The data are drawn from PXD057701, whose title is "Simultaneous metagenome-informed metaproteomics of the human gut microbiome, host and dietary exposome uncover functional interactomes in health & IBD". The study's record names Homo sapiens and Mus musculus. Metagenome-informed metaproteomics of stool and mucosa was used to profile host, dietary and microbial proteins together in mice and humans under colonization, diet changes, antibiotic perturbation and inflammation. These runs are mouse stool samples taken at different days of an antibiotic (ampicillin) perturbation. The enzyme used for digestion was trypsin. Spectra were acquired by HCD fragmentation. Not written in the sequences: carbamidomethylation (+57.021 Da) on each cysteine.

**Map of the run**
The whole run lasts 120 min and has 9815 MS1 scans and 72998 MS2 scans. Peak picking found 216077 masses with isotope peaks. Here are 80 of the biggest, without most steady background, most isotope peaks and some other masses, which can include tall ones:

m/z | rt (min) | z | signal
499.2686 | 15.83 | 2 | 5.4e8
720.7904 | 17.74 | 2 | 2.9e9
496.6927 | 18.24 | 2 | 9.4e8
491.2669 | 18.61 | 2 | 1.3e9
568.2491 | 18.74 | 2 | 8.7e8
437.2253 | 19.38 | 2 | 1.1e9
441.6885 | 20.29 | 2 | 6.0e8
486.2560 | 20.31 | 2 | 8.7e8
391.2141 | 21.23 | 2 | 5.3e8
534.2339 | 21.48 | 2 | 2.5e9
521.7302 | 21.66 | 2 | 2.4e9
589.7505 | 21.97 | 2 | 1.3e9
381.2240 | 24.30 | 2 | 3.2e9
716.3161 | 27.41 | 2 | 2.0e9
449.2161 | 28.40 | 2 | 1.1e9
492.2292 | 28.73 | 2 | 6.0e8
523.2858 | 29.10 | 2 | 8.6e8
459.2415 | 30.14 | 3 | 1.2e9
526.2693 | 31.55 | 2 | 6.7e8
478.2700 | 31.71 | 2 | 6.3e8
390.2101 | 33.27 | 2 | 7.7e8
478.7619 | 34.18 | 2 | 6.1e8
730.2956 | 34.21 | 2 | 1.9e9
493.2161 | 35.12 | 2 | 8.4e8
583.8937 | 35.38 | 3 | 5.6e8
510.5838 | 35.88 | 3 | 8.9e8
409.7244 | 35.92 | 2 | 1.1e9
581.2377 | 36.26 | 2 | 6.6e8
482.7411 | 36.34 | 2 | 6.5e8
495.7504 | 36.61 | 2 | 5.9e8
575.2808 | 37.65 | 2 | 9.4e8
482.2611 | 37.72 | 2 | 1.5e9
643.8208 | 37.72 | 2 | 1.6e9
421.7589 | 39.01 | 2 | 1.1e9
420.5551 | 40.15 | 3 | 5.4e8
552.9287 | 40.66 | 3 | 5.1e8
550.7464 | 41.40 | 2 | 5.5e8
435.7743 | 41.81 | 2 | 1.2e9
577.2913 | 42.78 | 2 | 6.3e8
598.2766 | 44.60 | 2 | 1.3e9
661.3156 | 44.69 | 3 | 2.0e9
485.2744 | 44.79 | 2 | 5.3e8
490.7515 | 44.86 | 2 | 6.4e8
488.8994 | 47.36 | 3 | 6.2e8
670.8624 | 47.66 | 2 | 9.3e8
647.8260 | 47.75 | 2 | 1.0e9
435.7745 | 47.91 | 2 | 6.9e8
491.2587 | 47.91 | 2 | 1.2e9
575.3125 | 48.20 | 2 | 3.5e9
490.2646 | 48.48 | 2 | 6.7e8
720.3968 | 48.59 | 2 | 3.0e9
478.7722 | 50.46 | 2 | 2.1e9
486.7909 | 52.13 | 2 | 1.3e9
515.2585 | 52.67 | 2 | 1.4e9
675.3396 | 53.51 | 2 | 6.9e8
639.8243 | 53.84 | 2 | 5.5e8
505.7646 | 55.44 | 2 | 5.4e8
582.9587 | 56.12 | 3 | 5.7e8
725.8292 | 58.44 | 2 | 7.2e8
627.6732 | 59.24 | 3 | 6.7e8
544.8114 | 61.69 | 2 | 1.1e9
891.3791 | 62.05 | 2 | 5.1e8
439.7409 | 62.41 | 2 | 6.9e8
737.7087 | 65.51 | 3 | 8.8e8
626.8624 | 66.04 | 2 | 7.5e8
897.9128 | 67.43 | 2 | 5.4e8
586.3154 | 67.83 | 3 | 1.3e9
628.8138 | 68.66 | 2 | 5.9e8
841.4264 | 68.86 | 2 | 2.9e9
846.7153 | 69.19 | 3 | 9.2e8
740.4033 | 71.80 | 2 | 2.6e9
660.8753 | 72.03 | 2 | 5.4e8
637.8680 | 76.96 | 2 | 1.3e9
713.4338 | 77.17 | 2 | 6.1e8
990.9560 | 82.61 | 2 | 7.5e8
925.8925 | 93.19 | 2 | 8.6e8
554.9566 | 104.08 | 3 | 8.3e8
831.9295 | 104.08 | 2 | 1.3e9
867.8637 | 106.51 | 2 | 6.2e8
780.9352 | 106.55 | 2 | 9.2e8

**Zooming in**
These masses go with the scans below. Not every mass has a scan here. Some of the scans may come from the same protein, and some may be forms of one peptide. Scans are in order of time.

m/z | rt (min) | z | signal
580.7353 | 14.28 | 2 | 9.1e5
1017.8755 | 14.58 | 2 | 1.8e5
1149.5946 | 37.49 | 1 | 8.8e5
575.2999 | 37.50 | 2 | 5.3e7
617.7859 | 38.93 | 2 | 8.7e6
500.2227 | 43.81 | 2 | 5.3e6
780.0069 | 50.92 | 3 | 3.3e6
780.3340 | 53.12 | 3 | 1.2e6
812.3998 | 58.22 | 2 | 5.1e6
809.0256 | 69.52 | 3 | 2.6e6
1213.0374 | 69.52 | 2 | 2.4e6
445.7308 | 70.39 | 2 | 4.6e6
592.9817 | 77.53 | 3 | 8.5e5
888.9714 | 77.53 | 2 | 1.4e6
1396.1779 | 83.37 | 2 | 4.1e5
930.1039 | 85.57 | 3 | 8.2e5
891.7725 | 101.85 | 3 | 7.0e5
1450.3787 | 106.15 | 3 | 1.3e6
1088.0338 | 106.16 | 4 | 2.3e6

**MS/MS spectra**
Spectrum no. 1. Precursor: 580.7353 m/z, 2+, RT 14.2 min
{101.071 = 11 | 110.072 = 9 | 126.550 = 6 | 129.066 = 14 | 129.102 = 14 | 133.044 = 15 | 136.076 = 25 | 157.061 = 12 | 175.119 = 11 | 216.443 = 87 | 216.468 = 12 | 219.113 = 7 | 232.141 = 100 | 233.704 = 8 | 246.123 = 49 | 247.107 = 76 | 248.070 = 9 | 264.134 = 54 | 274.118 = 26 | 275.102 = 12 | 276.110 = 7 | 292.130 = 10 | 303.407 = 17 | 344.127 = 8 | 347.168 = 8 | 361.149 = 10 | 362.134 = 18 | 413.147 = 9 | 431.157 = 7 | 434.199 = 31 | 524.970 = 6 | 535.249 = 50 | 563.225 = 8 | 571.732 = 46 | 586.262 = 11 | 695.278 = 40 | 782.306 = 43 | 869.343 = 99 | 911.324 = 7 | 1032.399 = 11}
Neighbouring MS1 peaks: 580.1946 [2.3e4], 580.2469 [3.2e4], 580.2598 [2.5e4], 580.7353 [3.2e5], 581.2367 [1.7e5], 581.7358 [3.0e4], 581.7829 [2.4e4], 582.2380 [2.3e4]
Fragment annotation: 175.119 is y1 +R; 232.141 is y2 +G; 347.168 is y3 +D; 434.199 is y4 +S; 535.249 is y5 +T; 695.278 is y6 +C; 782.306 is y7 +S; 869.343 is y8 +S; 1032.399 is y9 +Y; 292.130 is b2 +QY; 274.118 is b2-H2O; 275.102 is b2-NH3; 361.149 is b3-H2O; 362.134 is b3-NH3; 911.324 is b8-H2O; 101.071 is a1; 264.134 is a2; 571.732 is precursor-H2O++; 248.070 is internal SC; 133.044 is imm(C(cam)); 136.076 is imm(Y)
What it could be:
* QYSSCTSDGR (99%)

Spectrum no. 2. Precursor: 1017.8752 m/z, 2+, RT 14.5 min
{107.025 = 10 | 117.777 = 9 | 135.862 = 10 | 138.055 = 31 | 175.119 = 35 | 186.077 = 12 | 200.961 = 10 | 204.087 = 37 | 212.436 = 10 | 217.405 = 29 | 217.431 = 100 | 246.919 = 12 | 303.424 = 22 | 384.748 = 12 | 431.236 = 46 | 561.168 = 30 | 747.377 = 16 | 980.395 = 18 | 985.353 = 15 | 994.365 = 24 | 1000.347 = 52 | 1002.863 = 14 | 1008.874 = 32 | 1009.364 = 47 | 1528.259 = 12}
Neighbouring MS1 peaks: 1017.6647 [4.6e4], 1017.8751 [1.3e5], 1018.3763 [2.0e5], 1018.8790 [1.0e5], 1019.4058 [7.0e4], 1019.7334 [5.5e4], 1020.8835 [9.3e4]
Fragment annotation: no assignments
What it could be: no reliable match

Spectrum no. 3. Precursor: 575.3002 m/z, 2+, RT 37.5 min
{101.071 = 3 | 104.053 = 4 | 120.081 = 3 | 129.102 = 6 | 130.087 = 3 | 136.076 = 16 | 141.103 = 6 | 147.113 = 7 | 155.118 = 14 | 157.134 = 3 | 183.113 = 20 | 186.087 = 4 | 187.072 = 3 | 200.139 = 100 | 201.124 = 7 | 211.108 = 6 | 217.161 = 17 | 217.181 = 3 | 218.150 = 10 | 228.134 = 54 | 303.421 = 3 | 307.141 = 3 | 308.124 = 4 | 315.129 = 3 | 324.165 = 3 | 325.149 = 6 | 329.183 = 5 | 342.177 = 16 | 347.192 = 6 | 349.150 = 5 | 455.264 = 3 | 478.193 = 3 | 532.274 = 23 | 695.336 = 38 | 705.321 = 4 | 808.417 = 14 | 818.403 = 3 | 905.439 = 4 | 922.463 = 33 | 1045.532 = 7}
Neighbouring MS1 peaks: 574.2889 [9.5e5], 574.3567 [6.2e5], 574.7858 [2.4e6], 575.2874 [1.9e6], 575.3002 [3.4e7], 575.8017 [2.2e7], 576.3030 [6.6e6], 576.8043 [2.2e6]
Fragment annotation: 147.113 is y1 +K; 218.150 is y2 +A; 347.192 is y3 +E; 532.274 is y5 +GQ; 695.336 is y6 +Y; 808.417 is y7 +I; 922.463 is y8 +N; 228.134 is b2 +NL; 342.177 is b3 +N; 455.264 is b4 +I; 129.102 is y1-H2O; 130.087 is y1-NH3; 201.124 is y2-NH3; 329.183 is y3-H2O; 905.439 is y8-NH3; 211.108 is b2-NH3; 324.165 is b3-H2O; 325.149 is b3-NH3; 200.139 is a2; 186.087 is internal GQ; 315.129 is internal GQE; 349.150 is internal YGQ; 478.193 is internal YGQE; 101.071 is imm(Q); 136.076 is imm(Y)
What it could be:
* NLNIYGQEAK (99%)

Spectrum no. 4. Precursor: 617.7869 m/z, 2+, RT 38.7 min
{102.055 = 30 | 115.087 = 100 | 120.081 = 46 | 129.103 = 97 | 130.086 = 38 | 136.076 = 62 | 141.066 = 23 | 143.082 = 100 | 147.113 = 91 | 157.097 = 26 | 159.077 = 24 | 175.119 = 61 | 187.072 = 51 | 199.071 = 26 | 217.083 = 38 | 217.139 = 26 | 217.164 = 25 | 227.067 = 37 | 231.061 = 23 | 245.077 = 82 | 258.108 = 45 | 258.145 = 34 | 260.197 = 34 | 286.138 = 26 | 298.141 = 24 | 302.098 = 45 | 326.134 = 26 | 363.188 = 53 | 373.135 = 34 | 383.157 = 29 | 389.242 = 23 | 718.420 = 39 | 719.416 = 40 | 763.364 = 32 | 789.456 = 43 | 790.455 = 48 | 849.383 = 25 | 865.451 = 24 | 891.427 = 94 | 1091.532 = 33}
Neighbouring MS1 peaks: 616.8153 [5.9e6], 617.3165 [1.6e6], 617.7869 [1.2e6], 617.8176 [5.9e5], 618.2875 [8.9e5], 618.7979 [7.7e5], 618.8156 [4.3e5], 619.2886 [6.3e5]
Fragment annotation: 147.113 is y1 +K; 260.197 is y2 +I; 389.242 is y3 +E; 763.364 is y6 +NME; 891.427 is y8 +GA; 245.077 is b2 +ED; 129.103 is y1-H2O; 130.086 is y1-NH3; 227.067 is b2-H2O; 326.134 is b3-H2O; 383.157 is b4-H2O; 102.055 is a1; 217.083 is a2
What it could be:
* EDVGANMEEIK (99%)

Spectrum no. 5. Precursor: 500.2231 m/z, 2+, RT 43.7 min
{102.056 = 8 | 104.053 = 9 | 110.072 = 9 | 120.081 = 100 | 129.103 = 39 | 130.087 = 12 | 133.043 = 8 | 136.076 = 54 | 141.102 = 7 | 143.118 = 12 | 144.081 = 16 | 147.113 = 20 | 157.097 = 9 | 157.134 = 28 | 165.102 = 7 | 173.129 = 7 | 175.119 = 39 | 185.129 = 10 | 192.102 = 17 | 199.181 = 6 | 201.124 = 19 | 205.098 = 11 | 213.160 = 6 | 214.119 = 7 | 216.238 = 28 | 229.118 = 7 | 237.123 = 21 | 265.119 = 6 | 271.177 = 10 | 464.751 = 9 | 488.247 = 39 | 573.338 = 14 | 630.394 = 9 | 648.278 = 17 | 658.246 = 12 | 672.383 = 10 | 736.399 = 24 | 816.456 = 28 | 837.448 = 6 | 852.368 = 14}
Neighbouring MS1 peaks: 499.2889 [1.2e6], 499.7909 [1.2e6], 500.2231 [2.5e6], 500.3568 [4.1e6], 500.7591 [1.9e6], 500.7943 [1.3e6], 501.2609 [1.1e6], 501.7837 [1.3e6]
Fragment annotation: 175.119 is y1 +R; 488.247 is y4 +PSE; 648.278 is y5 +C; 852.368 is y7 +GF; 205.098 is b2 +FG; 102.056 is imm(E); 120.081 is imm(F); 133.043 is imm(C(cam))
What it could be:
* FGFCPSER (99%)

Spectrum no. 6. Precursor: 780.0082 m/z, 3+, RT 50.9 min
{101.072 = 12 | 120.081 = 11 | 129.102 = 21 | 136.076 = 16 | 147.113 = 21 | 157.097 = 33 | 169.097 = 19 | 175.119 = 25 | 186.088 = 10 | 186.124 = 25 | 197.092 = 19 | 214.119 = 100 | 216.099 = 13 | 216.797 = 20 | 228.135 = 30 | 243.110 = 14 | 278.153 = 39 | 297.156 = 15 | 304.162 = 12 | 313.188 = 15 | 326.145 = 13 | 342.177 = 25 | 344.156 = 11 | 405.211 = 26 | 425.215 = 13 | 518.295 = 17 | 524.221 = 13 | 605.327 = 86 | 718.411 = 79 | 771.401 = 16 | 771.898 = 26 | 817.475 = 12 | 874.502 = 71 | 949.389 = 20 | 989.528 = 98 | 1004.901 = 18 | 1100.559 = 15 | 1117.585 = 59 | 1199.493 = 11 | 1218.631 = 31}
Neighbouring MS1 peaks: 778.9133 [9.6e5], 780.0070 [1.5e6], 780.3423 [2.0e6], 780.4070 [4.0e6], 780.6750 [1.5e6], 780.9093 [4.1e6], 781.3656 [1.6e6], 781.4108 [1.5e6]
Fragment annotation: 147.113 is y1 +K; 278.153 is y2 +M; 197.092 is y3++ +D; 524.221 is y4 +M; 1199.493 is y10; 949.389 is y16++; 214.119 is b2 +VN; 313.188 is b3 +V; 129.102 is y1-H2O; 1004.901 is y17-NH3++; 186.124 is a2; 342.177 is internal NVQ; 101.072 is imm(Q); 120.081 is imm(F)
What it could be:
* VNVQFNNGEHGFNNQDMDMK (90%)

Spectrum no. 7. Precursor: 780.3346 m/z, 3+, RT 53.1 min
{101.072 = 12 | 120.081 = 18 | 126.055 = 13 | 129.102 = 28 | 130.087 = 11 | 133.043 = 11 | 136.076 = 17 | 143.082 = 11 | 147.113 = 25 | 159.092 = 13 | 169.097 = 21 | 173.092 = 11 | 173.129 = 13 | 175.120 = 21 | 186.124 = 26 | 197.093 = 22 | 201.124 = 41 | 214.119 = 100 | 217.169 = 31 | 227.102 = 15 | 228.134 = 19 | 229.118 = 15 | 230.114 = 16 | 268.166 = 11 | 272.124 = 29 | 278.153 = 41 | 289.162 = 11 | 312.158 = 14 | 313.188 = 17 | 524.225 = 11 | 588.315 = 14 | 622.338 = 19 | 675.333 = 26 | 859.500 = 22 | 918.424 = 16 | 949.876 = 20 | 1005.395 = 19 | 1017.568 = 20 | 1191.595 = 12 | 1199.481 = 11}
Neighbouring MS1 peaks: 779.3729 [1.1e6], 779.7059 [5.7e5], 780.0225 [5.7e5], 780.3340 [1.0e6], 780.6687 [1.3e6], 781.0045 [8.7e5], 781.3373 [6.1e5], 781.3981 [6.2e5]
Relative to scan 6, this peptide measures about 0.98 Da heavier. Shared peaks include that scan's b2, b3, y1, y2, y3++, y4 and y10. Shifted by that mass, divided by the ion's charge: scan 6's y16++ to 949.876.
Fragment annotation: 147.113 is y1 +K; 278.153 is y2 +M; 197.093 is y3++ +D; 524.225 is y4 +M; 1199.481 is y10; 949.876 is y16++; 214.119 is b2 +VN; 313.188 is b3 +V; 588.315 is b5 +QF; 129.102 is y1-H2O; 130.087 is y1-NH3; 1005.395 is y17-NH3++; 186.124 is a2; 228.134 is internal VQ; 101.072 is imm(Q); 120.081 is imm(F)
What it could be:
* VNVQFNN(deam)GEHGFNNQDMDMK (75%)
* VNVQFN(deam)NGEHGFNNQDMDMK (15%)
These differ only in where the modification sits.

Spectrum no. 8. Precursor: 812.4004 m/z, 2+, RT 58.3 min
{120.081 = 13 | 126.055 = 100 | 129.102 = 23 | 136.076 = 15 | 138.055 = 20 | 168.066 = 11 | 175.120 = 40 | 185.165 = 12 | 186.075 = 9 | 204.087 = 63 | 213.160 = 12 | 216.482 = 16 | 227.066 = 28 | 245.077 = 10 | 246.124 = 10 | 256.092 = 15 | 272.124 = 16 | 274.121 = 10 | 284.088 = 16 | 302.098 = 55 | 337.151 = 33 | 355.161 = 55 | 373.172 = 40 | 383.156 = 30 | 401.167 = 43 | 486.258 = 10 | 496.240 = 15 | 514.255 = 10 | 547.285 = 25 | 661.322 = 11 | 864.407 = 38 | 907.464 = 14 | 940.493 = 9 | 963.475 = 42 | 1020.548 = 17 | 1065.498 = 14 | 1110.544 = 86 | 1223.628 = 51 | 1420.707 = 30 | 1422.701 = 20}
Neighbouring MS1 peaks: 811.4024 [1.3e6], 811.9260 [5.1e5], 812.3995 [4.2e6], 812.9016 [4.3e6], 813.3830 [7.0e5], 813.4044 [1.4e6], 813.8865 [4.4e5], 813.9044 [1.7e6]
Fragment annotation: 175.120 is y1 +R; 547.285 is y5; 864.407 is y6 +N(hexnac); 963.475 is y7 +V; 1110.544 is y8 +F; 1223.628 is y9 +I; 245.077 is b2 +ED; 302.098 is b3 +G; 401.167 is b4 +V; 514.255 is b5 +I; 661.322 is b6 +F; 227.066 is b2-H2O; 284.088 is b3-H2O; 383.156 is b4-H2O; 496.240 is b5-H2O; 373.172 is a4; 486.258 is a5; 185.165 is internal VI-CO; 213.160 is internal VI; 272.124 is internal DGV; 120.081 is imm(F)
What it could be:
* EDGVIFVN(hexnac)GSLDR (90%)

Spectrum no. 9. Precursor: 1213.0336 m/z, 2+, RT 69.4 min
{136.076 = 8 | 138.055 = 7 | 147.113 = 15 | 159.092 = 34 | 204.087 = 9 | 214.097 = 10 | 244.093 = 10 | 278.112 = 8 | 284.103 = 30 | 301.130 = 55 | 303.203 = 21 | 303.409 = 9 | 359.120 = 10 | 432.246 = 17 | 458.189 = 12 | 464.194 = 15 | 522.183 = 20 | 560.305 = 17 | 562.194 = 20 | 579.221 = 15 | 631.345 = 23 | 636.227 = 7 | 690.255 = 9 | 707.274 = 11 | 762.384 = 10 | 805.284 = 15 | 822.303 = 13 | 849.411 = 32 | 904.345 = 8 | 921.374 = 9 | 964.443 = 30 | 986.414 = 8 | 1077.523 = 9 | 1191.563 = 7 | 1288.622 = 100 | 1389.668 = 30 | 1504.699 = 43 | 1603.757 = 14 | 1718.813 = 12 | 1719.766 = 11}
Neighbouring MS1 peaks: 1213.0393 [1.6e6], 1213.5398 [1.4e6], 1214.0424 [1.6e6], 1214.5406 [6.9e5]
Fragment annotation: 147.113 is y1 +K; 303.203 is y3 +GV; 432.246 is y4 +E; 560.305 is y5 +Q; 631.345 is y6 +A; 762.384 is y7 +M; 849.411 is y8 +S; 964.443 is y9 +D; 1077.523 is y10 +L; 1191.563 is y11 +N; 1288.622 is y12 +P; 1389.668 is y13 +T; 1504.699 is y14 +D; 1603.757 is y15 +V; 301.130 is b2 +WN; 464.194 is b3 +Y; 579.221 is b4 +D; 707.274 is b5 +Q; 822.303 is b6 +D; 921.374 is b7 +V; 284.103 is b2-NH3; 562.194 is b4-NH3; 690.255 is b5-NH3; 805.284 is b6-NH3; 904.345 is b7-NH3; 244.093 is internal DQ; 278.112 is internal NY; 359.120 is internal DQD; 458.189 is internal DQDV; 522.183 is internal YDQD; 136.076 is imm(Y); 159.092 is imm(W)
What it could be:
* WNYDQDVDTPNLDSMAQEGVK (99%)

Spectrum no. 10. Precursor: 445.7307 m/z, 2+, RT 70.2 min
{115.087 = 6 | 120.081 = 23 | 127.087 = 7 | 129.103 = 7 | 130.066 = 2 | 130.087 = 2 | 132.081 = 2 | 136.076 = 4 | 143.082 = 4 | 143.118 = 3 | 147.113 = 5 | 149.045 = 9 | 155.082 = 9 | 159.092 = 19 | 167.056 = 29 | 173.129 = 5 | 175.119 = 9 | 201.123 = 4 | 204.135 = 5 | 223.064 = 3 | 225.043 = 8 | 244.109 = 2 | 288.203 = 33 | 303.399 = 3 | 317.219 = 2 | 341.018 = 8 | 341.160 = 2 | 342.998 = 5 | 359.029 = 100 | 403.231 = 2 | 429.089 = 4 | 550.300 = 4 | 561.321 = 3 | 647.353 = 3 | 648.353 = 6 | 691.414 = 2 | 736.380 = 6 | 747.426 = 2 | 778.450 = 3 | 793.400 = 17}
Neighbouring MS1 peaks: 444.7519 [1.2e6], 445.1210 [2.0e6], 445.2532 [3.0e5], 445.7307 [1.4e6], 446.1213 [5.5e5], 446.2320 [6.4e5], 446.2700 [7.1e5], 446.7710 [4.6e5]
Fragment annotation: 175.119 is y1 +R; 288.203 is y2 +I; 403.231 is y3 +D; 550.300 is y4 +F; 736.380 is y5 +W; 793.400 is y6 +G; 155.082 is b2 +PG; 341.160 is b3 +W; 127.087 is a2; 120.081 is imm(F); 159.092 is imm(W)
What it could be:
* PGWFDIR (99%)

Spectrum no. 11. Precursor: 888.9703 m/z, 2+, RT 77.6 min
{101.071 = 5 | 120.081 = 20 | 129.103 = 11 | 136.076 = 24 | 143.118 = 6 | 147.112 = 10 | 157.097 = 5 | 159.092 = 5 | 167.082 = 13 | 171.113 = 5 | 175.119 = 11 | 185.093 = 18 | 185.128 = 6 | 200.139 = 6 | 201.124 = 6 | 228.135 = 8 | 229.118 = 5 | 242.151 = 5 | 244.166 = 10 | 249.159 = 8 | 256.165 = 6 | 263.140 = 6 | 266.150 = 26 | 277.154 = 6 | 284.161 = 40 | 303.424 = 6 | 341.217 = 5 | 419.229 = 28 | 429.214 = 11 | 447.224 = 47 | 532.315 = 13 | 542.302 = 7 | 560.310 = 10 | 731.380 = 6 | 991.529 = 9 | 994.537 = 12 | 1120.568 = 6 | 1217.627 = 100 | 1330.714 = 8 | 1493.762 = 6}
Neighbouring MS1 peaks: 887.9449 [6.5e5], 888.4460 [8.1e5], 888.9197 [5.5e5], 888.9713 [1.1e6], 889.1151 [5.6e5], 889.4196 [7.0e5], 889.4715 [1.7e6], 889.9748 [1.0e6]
Fragment annotation: 175.119 is y1 +R; 731.380 is y7; 991.529 is y9 +FI; 1120.568 is y10 +E; 1217.627 is y11 +P; 1330.714 is y12 +I; 1493.762 is y13 +Y; 185.093 is b2 +PS; 284.161 is b3 +V; 447.224 is b4 +Y; 560.310 is b5 +I; 167.082 is b2-H2O; 266.150 is b3-H2O; 429.214 is b4-H2O; 542.302 is b5-H2O; 157.097 is a2; 256.165 is a3; 419.229 is a4; 532.315 is a5; 185.128 is internal IA; 249.159 is internal YI-CO; 263.140 is internal VY; 277.154 is internal YI; 101.071 is imm(Q); 120.081 is imm(F); 136.076 is imm(Y)
What it could be:
* PSVYIPEFIAANQTAR (99%)

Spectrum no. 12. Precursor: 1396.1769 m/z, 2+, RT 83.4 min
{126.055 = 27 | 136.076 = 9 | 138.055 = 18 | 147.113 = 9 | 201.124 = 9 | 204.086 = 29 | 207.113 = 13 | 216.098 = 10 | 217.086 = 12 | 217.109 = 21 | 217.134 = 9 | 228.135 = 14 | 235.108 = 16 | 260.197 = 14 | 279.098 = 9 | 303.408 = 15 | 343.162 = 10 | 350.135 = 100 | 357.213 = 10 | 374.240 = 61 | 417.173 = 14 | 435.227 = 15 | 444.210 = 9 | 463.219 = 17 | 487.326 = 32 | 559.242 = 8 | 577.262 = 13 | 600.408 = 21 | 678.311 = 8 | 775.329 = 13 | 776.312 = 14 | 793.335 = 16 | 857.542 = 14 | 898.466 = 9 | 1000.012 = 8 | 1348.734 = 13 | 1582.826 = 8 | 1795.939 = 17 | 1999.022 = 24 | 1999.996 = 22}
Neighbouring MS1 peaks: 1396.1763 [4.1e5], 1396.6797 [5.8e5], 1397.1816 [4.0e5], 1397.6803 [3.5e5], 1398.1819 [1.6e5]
Fragment annotation: 147.113 is y1 +K; 260.197 is y2 +I; 374.240 is y3 +N; 487.326 is y4 +I; 600.408 is y5 +L; 857.542 is y8 +GSL; 1348.734 is y11 +SSN(hexnac); 1582.826 is y13 +AY; 1999.022 is y17; 1000.012 is y17++; 235.108 is b2 +AY; 350.135 is b3 +D; 463.219 is b4 +L; 577.262 is b5 +N; 678.311 is b6 +T; 793.335 is b7 +D; 357.213 is y3-NH3; 775.329 is b7-H2O; 776.312 is b7-NH3; 207.113 is a2; 435.227 is a4; 201.124 is internal SL; 216.098 is internal NT; 228.135 is internal LN; 279.098 is internal YD; 343.162 is internal DLN; 444.210 is internal DLNT; 136.076 is imm(Y)
What it could be:
* AYDLNTDPGFDAYSSN(hexnac)GSLLINIK (65%)
* AYDLNTDPGFDAYSS(hexnac)NGSLLINIK (15%)
* AYDLNTDPGFDAYS(hexnac)SNGSLLINIK (10%)
These differ only in where the modification sits.

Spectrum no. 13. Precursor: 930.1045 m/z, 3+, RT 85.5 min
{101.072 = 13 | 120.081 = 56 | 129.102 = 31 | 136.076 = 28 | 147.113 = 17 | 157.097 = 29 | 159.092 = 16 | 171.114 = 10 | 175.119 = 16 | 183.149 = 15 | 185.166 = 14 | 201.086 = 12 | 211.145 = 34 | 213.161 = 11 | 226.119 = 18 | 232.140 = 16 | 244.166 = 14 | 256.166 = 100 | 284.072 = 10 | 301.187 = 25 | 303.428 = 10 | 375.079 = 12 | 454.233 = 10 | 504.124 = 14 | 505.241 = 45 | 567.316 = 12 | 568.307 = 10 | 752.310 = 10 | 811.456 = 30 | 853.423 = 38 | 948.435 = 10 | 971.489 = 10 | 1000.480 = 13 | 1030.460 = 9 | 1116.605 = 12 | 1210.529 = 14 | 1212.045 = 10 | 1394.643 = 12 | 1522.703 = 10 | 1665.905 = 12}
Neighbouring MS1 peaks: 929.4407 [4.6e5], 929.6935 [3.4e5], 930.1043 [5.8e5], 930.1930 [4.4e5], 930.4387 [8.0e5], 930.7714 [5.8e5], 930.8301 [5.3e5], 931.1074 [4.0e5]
Fragment annotation: 175.119 is y1 +R; 232.140 is y2 +G; 853.423 is y7; 1000.480 is y8 +F; 1522.703 is y13; 1210.529 is y21++; 157.097 is b2 +GV; 256.166 is b3 +V; 1394.643 is b14; 129.102 is a2; 183.149 is internal IP-CO; 185.166 is internal VI-CO; 211.145 is internal IP; 213.161 is internal VI; 226.119 is internal GAP; 120.081 is imm(F); 136.076 is imm(Y)
What it could be:
* GVVIPTYYGNSN(deam)GAPCHFPFTFEGR (75%)
* GVVIPTYYGN(deam)SNGAPCHFPFTFEGR (10%)
These differ only in where the modification sits.

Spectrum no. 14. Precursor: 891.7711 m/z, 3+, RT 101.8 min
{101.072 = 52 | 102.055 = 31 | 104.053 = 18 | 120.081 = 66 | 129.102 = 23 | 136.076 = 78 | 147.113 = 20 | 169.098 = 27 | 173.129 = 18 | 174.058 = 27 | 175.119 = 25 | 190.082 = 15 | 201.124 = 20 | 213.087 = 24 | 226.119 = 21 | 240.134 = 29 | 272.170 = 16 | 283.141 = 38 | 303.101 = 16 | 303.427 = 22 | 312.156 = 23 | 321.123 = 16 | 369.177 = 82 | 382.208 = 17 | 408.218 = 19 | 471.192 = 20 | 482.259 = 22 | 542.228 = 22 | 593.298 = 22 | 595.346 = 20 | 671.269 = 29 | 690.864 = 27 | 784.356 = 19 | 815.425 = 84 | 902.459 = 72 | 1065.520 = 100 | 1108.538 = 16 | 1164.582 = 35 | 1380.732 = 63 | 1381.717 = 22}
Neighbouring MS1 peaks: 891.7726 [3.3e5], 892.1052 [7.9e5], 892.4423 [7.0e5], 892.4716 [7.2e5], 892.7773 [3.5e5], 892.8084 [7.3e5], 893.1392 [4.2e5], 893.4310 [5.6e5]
Fragment annotation: 175.119 is y1 +R; 815.425 is y7; 408.218 is y7++; 902.459 is y8 +S; 1065.520 is y9 +Y; 1164.582 is y10 +V; 174.058 is b1 +(ac)-M; 303.101 is b2 +E; 471.192 is b4 +PA; 542.228 is b5 +A; 671.269 is b6 +E; 784.356 is b7 +I; 169.098 is internal PA; 213.087 is internal PD; 240.134 is internal PAA; 312.156 is internal PDV; 369.177 is internal EPAA; 482.259 is internal PAAEI; 595.346 is internal PAAEIL; 102.055 is imm(E); 104.053 is imm(M); 136.076 is imm(Y)
What it could be:
* (ac)-MEPAAEILVDSPDVVYSPETIEAR (90%)

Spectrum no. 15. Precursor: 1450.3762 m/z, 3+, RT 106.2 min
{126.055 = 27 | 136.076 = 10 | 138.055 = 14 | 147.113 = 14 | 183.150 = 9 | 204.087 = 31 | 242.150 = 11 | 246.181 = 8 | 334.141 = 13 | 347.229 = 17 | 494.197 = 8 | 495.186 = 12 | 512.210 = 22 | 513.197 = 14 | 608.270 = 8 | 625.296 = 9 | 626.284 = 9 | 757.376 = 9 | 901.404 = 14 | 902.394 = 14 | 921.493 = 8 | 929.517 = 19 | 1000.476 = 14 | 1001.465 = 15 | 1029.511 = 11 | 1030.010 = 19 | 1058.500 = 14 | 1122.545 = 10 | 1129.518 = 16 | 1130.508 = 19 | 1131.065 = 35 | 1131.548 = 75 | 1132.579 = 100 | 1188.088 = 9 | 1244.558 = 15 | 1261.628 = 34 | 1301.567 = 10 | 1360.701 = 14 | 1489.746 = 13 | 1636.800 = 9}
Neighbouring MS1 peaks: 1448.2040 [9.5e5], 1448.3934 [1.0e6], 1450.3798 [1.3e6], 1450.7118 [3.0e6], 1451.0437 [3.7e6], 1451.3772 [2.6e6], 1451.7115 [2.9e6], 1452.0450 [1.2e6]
Fragment annotation: 147.113 is y1 +K; 246.181 is y2 +V; 347.229 is y3 +T; 921.493 is y7; 1132.579 is y9 +PN; 1261.628 is y10 +E; 1360.701 is y11 +V; 1489.746 is y12 +E; 1636.800 is y13 +F; 1131.065 is y20++; 242.150 is b2 +IQ; 757.376 is b7; 1244.558 is b11; 1301.567 is b12 +G; 1122.545 is y20-NH3++; 512.210 is internal PGNGAD; 136.076 is imm(Y)
What it could be:
* IQATDLDGDEWGPITYSLLPGNGADLFEVEPNSGN(hexnac)LTVK (30%)
* IQATDLDGDEWGPITYSLLPGNGADLFEVEPNS(hexnac)GNLTVK (5%)
These differ only in where the modification sits.

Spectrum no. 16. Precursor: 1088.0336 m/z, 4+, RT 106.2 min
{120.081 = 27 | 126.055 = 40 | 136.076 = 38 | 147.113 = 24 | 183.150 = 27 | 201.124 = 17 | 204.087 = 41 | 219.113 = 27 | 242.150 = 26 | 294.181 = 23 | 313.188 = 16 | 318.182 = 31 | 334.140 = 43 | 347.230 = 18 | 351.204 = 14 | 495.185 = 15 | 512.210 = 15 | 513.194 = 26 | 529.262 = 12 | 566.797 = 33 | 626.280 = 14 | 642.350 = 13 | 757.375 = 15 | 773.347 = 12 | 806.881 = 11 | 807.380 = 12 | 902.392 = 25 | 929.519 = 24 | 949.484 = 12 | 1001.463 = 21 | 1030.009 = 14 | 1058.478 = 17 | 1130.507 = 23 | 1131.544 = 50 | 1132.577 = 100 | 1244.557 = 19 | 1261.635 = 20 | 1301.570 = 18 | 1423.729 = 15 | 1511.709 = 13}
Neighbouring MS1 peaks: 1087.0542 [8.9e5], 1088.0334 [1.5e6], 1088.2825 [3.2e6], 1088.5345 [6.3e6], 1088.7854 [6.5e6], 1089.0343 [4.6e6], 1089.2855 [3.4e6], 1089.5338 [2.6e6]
Fragment annotation: 147.113 is y1 +K; 347.230 is y3 +TV; 1132.577 is y9; 566.797 is y9++; 1261.635 is y10 +E; 242.150 is b2 +IQ; 313.188 is b3 +A; 529.262 is b5 +TD; 642.350 is b6 +L; 757.375 is b7 +D; 1058.478 is b10 +GDE; 1244.557 is b11 +W; 1301.570 is b12 +G; 1511.709 is b14 +PI; 201.124 is internal SL; 512.210 is internal PGNGAD; 120.081 is imm(F); 136.076 is imm(Y)
What it could be:
* IQATDLDGDEWGPITYSLLPGNGADLFEVEPNSGN(hexnac)LTVK (20%)
* IQATDLDGDEWGPITYSLLPGNGADLFEVEPN(hexnac)SGNLTVK (15%)
These differ only in where the modification sits.

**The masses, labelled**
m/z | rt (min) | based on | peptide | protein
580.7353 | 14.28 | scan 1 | QYSSCTSDGR | Mmp9
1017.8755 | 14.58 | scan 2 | not assigned | -
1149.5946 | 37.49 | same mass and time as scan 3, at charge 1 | NLNIYGQEAK | Cdhr2
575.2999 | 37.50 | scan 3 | NLNIYGQEAK | Cdhr2
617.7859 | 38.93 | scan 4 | EDVGANMEEIK | Cdhr2
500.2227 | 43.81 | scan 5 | FGFCPSER | Mmp9
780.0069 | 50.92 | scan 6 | VNVQFNNGEHGFNNQDMDMK | Enpp7
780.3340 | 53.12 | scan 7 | VNVQFNN(deam)GEHGFNNQDMDMK (site uncertain) | Enpp7
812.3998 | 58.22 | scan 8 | EDGVIFVN(hexnac)GSLDR | Cdhr2
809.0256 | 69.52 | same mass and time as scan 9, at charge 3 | WNYDQDVDTPNLDSMAQEGVK | Enpp7
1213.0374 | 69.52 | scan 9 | WNYDQDVDTPNLDSMAQEGVK | Enpp7
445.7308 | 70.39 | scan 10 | PGWFDIR | Cdhr2
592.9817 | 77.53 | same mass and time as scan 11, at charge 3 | PSVYIPEFIAANQTAR | Isyna1
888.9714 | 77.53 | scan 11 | PSVYIPEFIAANQTAR | Isyna1
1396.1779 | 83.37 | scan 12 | AYDLNTDPGFDAYSSN(hexnac)GSLLINIK (site uncertain) | Cdhr2
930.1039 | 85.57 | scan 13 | GVVIPTYYGNSN(deam)GAPCHFPFTFEGR (site uncertain) | Mmp9
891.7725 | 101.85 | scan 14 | (ac)-MEPAAEILVDSPDVVYSPETIEAR | Isyna1
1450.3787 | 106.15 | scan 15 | IQATDLDGDEWGPITYSLLPGNGADLFEVEPNSGN(hexnac)LTVK (only a guess) | Cdhr2, if the peptide is right
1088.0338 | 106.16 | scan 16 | IQATDLDGDEWGPITYSLLPGNGADLFEVEPNSGN(hexnac)LTVK (only a guess) | Cdhr2, if the peptide is right

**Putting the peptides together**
- Scans 1, 5 and 13: 3 peptides of Matrix metalloproteinase-9 (Mmp9, P41245, Mus musculus). These scans cover residues 215-239, 268-275 and 357-366 of its 730 residues.
- Scans 3, 4, 8, 10 and 12: 5 peptides of Cadherin-related family member 2 (Cdhr2, E9Q7P9, Mus musculus). These scans cover residues 286-305, 325-334, 895-918 and 1056-1066 of its 1308 residues. Scans 15 and 16 may belong here too.
- Scans 6, 7 and 9: 2 peptides of Ectonucleotide pyrophosphatase/phosphodiesterase family member 7 (Enpp7, Q3TIW9, Mus musculus). These scans cover residues 40-60 and 341-360 of its 439 residues.
- Scans 11 and 14: 2 peptides of Inositol-3-phosphate synthase 1 (Isyna1, Q9JHU9, Mus musculus). These scans cover residues 1-24 and 176-191 of its 557 residues.